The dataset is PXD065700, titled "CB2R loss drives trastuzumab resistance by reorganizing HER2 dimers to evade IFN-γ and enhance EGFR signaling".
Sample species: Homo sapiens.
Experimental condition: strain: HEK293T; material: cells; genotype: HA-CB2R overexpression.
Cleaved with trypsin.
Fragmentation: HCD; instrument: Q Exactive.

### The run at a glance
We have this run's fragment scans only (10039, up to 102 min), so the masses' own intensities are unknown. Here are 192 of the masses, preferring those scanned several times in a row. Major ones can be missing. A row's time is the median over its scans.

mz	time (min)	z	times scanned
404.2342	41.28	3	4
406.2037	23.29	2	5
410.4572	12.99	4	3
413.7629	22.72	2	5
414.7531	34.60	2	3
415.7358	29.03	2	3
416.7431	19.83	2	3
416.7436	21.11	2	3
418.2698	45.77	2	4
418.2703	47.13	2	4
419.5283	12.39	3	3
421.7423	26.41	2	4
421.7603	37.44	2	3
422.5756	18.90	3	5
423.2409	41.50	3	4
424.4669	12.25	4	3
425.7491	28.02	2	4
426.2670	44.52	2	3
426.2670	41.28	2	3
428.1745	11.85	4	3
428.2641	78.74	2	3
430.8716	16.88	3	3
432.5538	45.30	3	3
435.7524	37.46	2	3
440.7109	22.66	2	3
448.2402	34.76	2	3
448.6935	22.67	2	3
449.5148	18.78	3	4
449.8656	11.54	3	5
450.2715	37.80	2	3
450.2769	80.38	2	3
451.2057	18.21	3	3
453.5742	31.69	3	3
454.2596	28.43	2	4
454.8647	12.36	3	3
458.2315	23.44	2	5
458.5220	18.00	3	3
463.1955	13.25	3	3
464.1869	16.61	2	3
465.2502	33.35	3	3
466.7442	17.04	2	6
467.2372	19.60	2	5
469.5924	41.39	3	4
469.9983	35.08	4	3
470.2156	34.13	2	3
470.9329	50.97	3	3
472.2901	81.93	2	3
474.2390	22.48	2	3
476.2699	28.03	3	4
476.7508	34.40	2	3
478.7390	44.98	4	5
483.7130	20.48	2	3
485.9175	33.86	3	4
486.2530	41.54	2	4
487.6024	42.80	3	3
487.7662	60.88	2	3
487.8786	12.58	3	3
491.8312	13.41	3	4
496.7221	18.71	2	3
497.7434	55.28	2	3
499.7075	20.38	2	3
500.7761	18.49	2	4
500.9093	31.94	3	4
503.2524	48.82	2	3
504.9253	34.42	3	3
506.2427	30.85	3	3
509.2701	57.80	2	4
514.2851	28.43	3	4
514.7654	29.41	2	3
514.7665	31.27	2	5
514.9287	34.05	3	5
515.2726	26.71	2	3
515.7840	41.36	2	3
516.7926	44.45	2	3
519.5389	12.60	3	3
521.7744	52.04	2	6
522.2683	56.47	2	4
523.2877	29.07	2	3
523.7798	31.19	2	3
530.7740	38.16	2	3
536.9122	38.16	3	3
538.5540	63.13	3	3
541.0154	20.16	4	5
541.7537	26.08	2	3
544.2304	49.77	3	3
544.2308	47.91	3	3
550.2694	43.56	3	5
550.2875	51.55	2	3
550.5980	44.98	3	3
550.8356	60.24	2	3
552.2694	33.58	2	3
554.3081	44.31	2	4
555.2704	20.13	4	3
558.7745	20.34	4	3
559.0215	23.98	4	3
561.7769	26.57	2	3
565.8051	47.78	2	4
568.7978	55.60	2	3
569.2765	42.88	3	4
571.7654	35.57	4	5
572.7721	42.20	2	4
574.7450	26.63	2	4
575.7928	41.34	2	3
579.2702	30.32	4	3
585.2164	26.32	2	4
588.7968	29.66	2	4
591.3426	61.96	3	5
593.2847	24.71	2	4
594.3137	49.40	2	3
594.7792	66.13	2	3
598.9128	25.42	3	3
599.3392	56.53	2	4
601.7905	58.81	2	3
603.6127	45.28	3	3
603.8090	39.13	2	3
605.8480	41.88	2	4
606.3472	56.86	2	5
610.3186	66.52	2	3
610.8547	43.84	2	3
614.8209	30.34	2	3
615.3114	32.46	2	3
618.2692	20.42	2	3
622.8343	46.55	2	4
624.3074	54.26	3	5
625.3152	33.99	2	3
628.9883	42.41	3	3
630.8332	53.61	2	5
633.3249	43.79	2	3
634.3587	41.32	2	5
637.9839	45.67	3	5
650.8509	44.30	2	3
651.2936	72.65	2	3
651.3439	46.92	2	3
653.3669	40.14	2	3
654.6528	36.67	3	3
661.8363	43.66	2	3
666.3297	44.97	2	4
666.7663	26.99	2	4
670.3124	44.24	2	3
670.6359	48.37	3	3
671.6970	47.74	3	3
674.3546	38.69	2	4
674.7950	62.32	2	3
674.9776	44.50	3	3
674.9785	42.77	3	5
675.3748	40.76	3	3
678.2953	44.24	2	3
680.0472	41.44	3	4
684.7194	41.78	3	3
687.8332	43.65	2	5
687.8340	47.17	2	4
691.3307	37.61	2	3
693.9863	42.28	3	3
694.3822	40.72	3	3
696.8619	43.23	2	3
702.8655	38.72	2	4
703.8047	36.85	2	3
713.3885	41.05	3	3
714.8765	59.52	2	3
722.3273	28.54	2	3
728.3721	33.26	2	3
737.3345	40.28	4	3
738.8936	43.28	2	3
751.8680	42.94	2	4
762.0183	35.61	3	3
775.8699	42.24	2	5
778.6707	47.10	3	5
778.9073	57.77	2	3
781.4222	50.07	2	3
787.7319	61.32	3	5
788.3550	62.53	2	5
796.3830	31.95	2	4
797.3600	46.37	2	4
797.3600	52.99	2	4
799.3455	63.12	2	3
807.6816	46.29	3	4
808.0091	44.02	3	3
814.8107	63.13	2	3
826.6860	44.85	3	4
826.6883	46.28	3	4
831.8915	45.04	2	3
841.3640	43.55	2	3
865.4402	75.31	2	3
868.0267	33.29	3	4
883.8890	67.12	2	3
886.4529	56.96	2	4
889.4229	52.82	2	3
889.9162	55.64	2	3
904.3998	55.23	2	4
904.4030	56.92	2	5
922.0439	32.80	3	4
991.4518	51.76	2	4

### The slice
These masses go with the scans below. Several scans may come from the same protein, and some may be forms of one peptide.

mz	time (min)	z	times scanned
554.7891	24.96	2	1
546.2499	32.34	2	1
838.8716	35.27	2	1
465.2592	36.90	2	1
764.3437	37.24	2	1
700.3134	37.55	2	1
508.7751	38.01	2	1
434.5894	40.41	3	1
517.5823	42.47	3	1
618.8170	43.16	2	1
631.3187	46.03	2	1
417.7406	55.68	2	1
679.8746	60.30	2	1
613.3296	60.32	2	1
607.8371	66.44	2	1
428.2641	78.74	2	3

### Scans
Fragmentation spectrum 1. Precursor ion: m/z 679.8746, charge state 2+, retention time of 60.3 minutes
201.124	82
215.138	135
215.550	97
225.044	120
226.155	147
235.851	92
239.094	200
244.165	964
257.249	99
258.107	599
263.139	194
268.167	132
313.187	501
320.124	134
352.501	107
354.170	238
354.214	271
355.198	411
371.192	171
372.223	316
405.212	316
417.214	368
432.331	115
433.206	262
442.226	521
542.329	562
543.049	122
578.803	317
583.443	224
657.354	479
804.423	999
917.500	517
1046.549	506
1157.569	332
Ranking:
#1 ALQEIFDGIQPK: high
From: Exportin-2 (CSE1L, P55060)
Interpreted peaks:
226.155  y2-H2O
244.165  y2
258.107  QE internal
313.187  b3
320.124  FDG internal
354.214  y3-H2O
355.198  y3-NH3
371.192  LQE internal
372.223  y3
433.206  IFDG internal
442.226  b4
542.329  y5
578.803  y10-H2O(2+)
657.354  y6
804.423  y7
917.500  y8
1046.549  y9

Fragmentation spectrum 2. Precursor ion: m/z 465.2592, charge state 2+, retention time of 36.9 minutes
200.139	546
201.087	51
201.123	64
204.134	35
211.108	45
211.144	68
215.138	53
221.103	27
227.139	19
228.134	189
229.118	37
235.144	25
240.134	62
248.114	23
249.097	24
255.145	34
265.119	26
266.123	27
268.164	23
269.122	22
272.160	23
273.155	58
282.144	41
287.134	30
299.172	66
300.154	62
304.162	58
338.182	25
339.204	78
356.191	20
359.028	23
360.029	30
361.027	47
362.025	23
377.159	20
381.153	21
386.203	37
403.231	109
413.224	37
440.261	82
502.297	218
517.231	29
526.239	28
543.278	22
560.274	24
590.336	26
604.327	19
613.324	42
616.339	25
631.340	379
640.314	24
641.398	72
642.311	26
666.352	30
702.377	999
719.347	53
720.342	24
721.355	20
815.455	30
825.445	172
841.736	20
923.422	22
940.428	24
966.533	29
Ranking:
#1 NLAEVVER: high
From: F-box only protein 22 (FBXO22, Q8NEZ5)
Interpreted peaks:
200.139  a2
201.087  AE internal
201.123  EV-CO internal
211.108  b2-NH3
228.134  b2
229.118  EV internal
282.144  b3-NH3
287.134  y2-NH3
299.172  b3
300.154  AEV internal
304.162  y2
386.203  y3-NH3
403.231  y3
502.297  y4
613.324  y5-H2O
631.340  y5
702.377  y6
815.455  y7

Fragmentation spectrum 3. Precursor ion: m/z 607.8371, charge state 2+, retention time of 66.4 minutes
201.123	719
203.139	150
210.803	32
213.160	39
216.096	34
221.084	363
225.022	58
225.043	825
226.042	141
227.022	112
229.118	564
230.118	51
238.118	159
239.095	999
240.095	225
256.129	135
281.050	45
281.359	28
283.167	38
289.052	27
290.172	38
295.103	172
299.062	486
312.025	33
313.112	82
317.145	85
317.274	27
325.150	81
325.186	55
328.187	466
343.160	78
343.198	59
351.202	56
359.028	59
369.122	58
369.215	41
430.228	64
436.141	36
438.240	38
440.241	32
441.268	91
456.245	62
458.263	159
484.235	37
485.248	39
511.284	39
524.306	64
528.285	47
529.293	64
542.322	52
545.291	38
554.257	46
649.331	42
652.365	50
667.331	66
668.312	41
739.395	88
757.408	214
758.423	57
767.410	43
Ranking:
#1 DIVLTQSPASLA: high
Interpreted peaks:
201.123  a2
203.139  y2
229.118  b2
238.118  SPA-H2O internal
256.129  SPA internal
290.172  y3
317.145  TQS internal
328.187  b3
343.160  SPAS internal
343.198  y4-H2O
369.215  PASL internal
430.228  LTQS internal
441.268  b4
458.263  y5
524.306  b5-H2O
542.322  b5
545.291  y6
652.365  b6-H2O
739.395  b7-H2O
757.408  b7

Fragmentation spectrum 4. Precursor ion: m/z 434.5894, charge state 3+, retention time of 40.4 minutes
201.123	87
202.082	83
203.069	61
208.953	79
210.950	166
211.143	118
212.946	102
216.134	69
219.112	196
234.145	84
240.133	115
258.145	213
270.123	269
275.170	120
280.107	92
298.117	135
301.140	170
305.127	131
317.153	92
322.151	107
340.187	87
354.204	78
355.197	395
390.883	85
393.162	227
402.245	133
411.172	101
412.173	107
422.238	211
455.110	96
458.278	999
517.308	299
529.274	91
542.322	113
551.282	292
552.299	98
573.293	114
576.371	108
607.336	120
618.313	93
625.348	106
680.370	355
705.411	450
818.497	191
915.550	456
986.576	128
Ranking:
#1 AFPAPIEKTISK: high
Interpreted peaks:
216.134  y2-H2O
219.112  b2
234.145  y2
340.187  PIE internal
458.278  y8(2+)
542.322  y10(2+)
576.371  y5
705.411  y6
818.497  y7
915.550  y8

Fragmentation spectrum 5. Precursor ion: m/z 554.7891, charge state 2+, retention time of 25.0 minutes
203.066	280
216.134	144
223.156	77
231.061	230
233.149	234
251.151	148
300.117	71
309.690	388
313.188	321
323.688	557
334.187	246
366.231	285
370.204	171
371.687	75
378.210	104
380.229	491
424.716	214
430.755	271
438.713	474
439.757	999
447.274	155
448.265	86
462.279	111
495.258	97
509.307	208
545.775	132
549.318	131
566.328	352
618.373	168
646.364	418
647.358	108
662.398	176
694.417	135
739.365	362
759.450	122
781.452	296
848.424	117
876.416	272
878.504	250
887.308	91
Ranking:
#1 DDPSKPVHLT: high
From: Large ribosomal subunit protein uL3 (RPL3, P39023)
Interpreted peaks:
203.066  a2
216.134  SK internal
223.156  HL-CO internal
231.061  b2
233.149  y2
251.151  HL internal
300.117  a3
313.188  PSK internal
334.187  PVH internal
370.204  y3
430.755  y8-H2O(2+)
438.713  b8(2+)
439.757  y8(2+)
462.279  KPVH internal
495.258  b9(2+)
509.307  PSKPV internal
545.775  p-H2O(2+)
566.328  y5
646.364  PSKPVH internal
694.417  y6
739.365  b7
781.452  y7
848.424  a8
876.416  b8
878.504  y8

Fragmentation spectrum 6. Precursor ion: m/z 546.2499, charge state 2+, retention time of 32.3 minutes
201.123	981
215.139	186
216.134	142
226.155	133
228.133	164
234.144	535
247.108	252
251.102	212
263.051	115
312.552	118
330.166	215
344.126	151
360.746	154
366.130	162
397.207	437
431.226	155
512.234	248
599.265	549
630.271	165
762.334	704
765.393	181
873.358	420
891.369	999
Ranking:
#1 SLEYSDYSK: high
From: Translation initiation factor eIF2B subunit alpha (EIF2B1, Q14232)
Interpreted peaks:
201.123  b2
216.134  y2-H2O
234.144  y2
251.102  YS internal
330.166  b3
366.130  YSD internal
397.207  y3
512.234  y4
599.265  y5
762.334  y6
873.358  y7-H2O
891.369  y7

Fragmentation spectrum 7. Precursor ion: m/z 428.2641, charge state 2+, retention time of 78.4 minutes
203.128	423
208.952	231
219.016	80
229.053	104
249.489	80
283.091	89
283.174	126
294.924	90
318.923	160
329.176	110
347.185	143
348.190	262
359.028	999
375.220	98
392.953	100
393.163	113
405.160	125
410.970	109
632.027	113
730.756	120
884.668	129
Ranking: no reliable match

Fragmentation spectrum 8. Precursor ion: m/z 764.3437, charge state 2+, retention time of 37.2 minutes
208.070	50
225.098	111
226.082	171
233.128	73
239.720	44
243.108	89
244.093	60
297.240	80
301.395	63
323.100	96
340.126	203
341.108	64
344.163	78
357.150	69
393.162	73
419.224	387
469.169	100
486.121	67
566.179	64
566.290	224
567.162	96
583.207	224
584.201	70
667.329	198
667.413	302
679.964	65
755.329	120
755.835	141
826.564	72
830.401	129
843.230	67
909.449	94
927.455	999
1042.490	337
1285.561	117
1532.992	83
Ranking:
#1 QNNEDPYTFGGGTK: high
Interpreted peaks:
225.098  b2-H2O
226.082  b2-NH3
243.108  b2
244.093  NE internal
340.126  b3-NH3
357.150  b3
419.224  y5
469.169  b4-NH3
566.290  y6
583.207  b5-H2O
755.329  p-H2O(2+)
755.835  p-H2O(2+) 13C
830.401  y8
909.449  y9-H2O
927.455  y9
1042.490  y10
1285.561  y12

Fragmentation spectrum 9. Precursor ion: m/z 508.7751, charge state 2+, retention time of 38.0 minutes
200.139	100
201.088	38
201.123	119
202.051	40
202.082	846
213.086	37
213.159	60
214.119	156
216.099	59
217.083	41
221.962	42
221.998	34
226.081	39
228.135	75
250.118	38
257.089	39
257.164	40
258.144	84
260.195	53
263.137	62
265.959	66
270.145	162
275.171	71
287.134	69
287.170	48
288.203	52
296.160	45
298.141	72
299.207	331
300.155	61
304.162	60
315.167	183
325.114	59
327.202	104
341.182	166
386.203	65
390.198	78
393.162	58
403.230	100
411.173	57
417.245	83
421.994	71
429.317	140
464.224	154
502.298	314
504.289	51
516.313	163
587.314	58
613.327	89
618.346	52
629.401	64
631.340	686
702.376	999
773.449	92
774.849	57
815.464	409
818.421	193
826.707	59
Relative to scan 2, this peptide measures about 87.03 Da heavier. Shared peaks include that scan's y2, y3, y4, y5, y6 and y7. Moved by the same mass: scan 2's b2 to 315.167 (b3 here), b3 to 386.203 (b4 here).
Ranking:
#1 SNLAEVVER: high
From: F-box only protein 22 (FBXO22, Q8NEZ5)
Interpreted peaks:
200.139  NL-CO internal
201.088  AE internal
202.082  b2
228.135  NL internal
287.134  y2-NH3
287.170  a3
298.141  b3-NH3
300.155  AEV internal
304.162  y2
315.167  b3
386.203  b4
403.230  y3
502.298  y4
613.327  y5-H2O
631.340  y5
702.376  y6
815.464  y7

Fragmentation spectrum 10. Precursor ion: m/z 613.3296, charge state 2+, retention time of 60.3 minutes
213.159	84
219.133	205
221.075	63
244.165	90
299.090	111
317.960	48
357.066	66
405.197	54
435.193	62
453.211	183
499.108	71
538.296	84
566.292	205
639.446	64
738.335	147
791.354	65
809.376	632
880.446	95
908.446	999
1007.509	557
Ranking:
#1 DLSHIGDAVVIS: high
From: Proliferating cell nuclear antigen (PCNA, P12004)
Interpreted peaks:
213.159  VI internal
219.133  y2
405.197  b8(2+)
435.193  b4-H2O
453.211  b4
538.296  a5
566.292  b5
738.335  b7
809.376  b8
880.446  a9
908.446  b9
1007.509  b10

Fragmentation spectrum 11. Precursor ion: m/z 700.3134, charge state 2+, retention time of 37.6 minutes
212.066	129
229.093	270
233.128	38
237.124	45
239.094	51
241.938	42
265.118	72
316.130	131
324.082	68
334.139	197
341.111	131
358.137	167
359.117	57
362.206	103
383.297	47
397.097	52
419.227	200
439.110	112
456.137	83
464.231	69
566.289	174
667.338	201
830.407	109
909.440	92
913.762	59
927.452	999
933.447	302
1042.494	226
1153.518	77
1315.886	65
Against scan 8, the neutral mass is about 128.06 Da lighter. The peaks in common include scan 8's y5, y6, y8, y9 and y10. Moved by the same mass: that scan's b3 to 229.093 (b2 here).
Ranking:
#1 NNEDPYTFGGGTK: high
Interpreted peaks:
212.066  b2-NH3
229.093  b2
237.124  YT-CO internal
265.118  YT internal
341.111  b3-NH3
358.137  b3
359.117  NED internal
362.206  y4
419.227  y5
456.137  b4-NH3
464.231  y9(2+)
566.289  y6
667.338  y7
830.407  y8
909.440  y9-H2O
927.452  y9
1042.494  y10
1153.518  y11-H2O

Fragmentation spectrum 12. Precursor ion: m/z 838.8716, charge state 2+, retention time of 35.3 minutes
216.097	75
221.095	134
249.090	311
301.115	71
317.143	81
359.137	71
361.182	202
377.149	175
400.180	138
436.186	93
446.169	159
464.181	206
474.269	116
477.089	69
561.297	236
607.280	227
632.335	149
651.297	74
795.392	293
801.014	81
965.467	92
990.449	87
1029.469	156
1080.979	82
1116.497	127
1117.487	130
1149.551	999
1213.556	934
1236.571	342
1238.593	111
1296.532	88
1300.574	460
Ranking:
#1 M[Oxidation]TQSPSSM[Oxidation]YASLGER: high
Interpreted peaks:
216.097  QS internal
221.095  a2
249.090  b2
317.143  TQS internal
359.137  b3-H2O
361.182  y3
377.149  b3
400.180  b4-CH4SO
436.186  a4
446.169  b4-H2O
464.181  b4
474.269  y4
561.297  y5
607.280  y11(2+)
632.335  y6
795.392  y7
965.467  y9-CH4SO
1029.469  y9
1116.497  y10
1149.551  y11-CH4SO
1213.556  y11
1300.574  y12

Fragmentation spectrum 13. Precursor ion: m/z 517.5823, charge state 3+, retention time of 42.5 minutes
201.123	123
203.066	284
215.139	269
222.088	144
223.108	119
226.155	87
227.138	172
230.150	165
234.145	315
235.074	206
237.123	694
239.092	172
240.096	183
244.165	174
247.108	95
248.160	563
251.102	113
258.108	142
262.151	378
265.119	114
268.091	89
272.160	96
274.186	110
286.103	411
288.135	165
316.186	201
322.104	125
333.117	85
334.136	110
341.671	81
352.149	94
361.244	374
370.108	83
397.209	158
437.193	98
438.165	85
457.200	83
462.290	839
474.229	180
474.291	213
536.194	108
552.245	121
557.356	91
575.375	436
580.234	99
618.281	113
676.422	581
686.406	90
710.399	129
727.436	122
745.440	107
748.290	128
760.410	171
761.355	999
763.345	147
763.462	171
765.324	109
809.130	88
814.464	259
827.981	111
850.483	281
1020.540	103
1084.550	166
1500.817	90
Ranking:
#1 DSTYSM[Oxidation]SSTLTLTK: high
Interpreted peaks:
203.066  b2
230.150  y2-H2O
248.160  y2
286.103  b3-H2O
316.186  TLT internal
322.104  SM[Oxidation]S internal
334.136  STY-H2O internal
352.149  STY internal
361.244  y3
462.290  y4
536.194  b5-H2O
575.375  y5
676.422  y6
745.440  y7-H2O
763.462  y7
850.483  y8
1084.550  y10

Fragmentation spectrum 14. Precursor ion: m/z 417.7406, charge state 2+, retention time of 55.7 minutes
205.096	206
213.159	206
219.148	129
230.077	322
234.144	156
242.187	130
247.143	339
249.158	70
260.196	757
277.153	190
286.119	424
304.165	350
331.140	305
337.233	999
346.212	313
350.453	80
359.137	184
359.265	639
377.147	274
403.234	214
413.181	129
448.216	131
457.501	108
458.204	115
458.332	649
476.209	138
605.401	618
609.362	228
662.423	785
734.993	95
Ranking:
#1 NDFVVLK: fairly high
From: Keratin, type II cytoskeletal 1b (KRT77, Q7Z794) (or a close relative), a common contaminant
Interpreted peaks:
230.077  b2
242.187  y2-H2O
260.196  y2
346.212  FVV internal
359.137  b3-H2O
359.265  y3
377.147  b3
448.216  a4
458.204  b4-H2O
458.332  y4
476.209  b4
605.401  y5

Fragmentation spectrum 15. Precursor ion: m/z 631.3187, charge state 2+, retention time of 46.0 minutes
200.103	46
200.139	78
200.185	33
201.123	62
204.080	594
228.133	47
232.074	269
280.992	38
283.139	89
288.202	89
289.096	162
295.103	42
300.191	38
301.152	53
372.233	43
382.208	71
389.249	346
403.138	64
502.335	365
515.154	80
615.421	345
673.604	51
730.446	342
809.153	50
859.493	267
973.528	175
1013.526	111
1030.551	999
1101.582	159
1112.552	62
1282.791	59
Ranking:
#1 C[Carbamidomethyl]AGNEDIITLR: high
From: Proliferating cell nuclear antigen (PCNA, P12004)
Interpreted peaks:
204.080  a2
232.074  b2
288.202  y2
289.096  b3
389.249  y3
403.138  b4
502.335  y4
515.154  b5-NH3
615.421  y5
730.446  y6
859.493  y7
973.528  y8
1013.526  y9-NH3
1030.551  y9
1101.582  y10

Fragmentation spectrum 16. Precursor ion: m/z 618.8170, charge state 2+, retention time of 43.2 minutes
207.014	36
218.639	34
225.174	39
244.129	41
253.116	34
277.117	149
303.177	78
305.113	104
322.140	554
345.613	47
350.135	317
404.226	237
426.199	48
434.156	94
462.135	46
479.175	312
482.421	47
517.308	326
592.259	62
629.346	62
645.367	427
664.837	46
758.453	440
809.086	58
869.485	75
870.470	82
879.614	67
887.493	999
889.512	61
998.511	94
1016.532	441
Ranking:
#1 [Carbamidomethyl]-YEELQITAGR: fairly high
From: Keratin, type II cytoskeletal 1 (KRT1, P04264) (or a close relative), a common contaminant
Interpreted peaks:
303.177  y3
322.140  a2
350.135  b2
404.226  y4
479.175  b3
517.308  y5
592.259  b4
645.367  y6
758.453  y7
869.485  y8-H2O
870.470  y8-NH3
887.493  y8
998.511  y9-H2O
1016.532  y9

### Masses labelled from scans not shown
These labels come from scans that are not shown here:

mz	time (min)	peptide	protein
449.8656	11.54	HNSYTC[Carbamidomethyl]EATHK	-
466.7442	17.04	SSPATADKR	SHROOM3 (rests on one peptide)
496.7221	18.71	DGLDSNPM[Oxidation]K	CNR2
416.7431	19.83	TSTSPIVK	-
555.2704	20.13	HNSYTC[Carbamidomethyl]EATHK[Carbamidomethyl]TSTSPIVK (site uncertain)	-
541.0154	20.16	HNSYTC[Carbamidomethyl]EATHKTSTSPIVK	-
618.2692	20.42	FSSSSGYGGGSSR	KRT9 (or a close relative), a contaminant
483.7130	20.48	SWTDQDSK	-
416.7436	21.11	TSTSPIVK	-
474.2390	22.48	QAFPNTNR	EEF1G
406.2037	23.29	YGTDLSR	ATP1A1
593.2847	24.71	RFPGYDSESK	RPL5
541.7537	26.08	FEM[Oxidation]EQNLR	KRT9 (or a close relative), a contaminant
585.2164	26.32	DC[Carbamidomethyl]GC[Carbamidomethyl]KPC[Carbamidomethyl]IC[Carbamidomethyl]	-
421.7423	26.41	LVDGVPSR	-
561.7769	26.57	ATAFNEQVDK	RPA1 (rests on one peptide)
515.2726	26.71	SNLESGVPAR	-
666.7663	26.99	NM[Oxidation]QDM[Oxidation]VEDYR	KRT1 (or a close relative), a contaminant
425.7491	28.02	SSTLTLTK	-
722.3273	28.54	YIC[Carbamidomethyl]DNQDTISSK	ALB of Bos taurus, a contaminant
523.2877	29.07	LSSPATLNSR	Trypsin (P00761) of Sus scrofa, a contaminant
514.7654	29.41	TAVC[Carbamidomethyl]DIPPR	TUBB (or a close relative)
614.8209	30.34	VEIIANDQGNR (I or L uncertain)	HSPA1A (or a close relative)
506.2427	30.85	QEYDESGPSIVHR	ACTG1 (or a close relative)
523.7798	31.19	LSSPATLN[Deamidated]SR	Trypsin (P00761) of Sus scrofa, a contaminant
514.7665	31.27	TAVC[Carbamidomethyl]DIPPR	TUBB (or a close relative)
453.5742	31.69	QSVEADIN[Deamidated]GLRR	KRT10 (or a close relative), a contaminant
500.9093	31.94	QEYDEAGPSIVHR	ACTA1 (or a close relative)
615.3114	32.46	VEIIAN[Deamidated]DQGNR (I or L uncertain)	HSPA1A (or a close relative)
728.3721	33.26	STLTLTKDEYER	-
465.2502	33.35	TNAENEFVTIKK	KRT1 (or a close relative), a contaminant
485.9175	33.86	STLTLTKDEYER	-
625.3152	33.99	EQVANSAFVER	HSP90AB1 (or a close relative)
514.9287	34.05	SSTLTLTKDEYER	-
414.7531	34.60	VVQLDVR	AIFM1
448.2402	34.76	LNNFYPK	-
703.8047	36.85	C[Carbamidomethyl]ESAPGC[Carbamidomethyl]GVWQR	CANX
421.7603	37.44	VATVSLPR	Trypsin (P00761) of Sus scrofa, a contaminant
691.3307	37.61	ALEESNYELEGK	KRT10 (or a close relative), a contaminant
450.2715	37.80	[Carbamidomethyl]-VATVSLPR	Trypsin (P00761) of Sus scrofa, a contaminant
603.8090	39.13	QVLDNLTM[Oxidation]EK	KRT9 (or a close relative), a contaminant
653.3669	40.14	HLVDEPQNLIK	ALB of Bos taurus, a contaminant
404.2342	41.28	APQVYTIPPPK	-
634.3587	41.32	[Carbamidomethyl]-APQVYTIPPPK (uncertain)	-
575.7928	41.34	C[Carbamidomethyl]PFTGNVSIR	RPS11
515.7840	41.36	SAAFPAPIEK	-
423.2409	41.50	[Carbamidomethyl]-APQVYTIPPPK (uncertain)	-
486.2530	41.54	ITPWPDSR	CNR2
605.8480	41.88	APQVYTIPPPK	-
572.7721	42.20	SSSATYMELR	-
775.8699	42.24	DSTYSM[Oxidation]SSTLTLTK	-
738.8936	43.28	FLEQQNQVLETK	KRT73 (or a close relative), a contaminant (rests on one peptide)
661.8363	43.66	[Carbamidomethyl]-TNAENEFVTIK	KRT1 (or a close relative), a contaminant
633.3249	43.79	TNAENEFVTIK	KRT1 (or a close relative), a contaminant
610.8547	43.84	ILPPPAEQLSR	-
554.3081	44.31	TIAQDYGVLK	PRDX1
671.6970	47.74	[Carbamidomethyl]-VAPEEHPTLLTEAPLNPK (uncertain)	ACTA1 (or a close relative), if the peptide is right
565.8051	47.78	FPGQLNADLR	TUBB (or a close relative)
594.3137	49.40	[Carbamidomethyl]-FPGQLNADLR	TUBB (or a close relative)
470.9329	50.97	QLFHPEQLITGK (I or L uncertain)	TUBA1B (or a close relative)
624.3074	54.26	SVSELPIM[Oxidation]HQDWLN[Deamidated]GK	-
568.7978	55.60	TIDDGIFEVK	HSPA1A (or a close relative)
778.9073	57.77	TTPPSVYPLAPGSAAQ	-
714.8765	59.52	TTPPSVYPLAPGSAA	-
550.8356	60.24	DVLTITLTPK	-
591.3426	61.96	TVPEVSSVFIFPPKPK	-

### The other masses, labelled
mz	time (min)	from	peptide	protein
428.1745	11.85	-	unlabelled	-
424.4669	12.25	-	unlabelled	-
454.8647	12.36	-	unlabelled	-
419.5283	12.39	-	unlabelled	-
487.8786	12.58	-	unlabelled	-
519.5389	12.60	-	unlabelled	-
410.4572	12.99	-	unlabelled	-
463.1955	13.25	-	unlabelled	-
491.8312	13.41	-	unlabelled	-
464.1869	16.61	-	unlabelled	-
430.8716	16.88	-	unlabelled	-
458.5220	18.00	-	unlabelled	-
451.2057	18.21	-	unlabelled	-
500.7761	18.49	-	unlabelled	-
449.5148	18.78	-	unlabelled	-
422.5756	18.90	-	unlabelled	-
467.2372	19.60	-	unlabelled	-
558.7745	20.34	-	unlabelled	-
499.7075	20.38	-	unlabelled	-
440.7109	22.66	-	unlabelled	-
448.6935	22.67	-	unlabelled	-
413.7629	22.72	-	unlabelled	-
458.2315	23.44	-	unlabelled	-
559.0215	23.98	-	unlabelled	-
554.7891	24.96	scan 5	DDPSKPVHLT	RPL3
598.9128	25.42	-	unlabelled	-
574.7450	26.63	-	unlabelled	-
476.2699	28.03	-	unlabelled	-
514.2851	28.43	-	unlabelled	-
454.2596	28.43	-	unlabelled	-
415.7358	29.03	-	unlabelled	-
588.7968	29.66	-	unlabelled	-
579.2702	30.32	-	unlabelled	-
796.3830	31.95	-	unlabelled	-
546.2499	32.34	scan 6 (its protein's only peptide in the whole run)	SLEYSDYSK	EIF2B1 (rests on one peptide)
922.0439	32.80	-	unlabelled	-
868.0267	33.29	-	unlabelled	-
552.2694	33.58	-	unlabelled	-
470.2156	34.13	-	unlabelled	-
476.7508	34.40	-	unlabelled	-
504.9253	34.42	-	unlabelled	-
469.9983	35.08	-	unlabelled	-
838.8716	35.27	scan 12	M[Oxidation]TQSPSSM[Oxidation]YASLGER	-
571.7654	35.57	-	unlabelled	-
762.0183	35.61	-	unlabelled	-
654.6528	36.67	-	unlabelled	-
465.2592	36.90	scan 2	NLAEVVER	FBXO22
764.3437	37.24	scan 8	QNNEDPYTFGGGTK	-
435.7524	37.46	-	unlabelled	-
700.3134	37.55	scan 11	NNEDPYTFGGGTK	-
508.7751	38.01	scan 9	SNLAEVVER	FBXO22
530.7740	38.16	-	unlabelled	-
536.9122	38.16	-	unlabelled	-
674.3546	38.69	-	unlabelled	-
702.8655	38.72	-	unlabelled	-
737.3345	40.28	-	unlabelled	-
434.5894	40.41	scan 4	AFPAPIEKTISK	-
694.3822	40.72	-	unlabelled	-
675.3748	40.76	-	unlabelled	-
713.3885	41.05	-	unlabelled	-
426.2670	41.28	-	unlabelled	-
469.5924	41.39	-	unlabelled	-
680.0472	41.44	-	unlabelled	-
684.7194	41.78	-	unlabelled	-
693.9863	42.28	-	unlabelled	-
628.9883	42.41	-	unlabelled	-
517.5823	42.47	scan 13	DSTYSM[Oxidation]SSTLTLTK	-
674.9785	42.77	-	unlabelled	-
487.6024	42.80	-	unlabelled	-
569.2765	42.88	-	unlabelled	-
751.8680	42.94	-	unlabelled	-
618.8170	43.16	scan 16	[Carbamidomethyl]-YEELQITAGR	KRT1 (or a close relative), a contaminant
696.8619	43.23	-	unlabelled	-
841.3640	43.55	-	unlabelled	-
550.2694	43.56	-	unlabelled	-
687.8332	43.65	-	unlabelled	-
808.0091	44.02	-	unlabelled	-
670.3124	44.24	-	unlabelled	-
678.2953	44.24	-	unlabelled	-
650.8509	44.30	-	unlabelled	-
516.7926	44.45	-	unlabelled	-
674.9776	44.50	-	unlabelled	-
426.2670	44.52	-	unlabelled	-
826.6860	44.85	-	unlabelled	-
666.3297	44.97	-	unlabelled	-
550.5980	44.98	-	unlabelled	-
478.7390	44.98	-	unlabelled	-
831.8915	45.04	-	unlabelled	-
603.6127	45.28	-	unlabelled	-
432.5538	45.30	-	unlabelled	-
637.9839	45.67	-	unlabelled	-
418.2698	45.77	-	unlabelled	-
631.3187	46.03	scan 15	C[Carbamidomethyl]AGNEDIITLR	PCNA
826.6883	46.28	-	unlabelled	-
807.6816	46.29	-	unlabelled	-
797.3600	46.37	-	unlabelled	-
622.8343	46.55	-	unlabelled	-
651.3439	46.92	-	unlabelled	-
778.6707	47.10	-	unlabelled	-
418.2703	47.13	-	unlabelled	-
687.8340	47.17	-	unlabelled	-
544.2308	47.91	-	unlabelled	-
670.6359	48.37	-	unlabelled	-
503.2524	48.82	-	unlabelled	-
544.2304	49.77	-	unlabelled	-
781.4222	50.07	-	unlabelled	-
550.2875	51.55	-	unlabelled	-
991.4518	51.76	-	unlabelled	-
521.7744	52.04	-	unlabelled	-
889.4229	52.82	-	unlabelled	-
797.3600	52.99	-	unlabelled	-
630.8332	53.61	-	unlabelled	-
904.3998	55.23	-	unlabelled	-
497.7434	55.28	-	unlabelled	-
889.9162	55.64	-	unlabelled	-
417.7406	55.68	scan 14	NDFVVLK	KRT77 (or a close relative), a contaminant
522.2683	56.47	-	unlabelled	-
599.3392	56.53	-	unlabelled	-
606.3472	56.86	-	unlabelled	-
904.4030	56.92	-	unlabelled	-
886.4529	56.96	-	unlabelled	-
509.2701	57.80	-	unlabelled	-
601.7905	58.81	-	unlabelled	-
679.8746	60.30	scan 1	ALQEIFDGIQPK	CSE1L
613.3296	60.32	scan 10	DLSHIGDAVVIS	PCNA
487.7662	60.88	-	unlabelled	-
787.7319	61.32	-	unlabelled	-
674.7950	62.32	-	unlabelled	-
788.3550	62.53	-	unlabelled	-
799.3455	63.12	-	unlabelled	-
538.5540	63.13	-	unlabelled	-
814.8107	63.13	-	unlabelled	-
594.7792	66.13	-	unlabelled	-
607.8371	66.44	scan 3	DIVLTQSPASLA	-
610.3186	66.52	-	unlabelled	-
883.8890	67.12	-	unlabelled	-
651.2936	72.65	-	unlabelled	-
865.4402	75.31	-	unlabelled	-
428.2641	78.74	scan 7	likely a PEG-type polymer or detergent, in a series 44.026 Da apart in neutral mass	-
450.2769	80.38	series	likely a PEG-type polymer or detergent, in a series 44.026 Da apart in neutral mass	-
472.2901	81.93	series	likely a PEG-type polymer or detergent, in a series 44.026 Da apart in neutral mass	-

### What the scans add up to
- Scans 2 and 9: 2 peptides of F-box only protein 22 (FBXO22, Q8NEZ5). These scans cover residues 24-32 of its 403 residues.
- Scans 10 and 15: 2 peptides of Proliferating cell nuclear antigen (PCNA, P12004). These scans cover residues 81-91 and 150-161 of its 261 residues.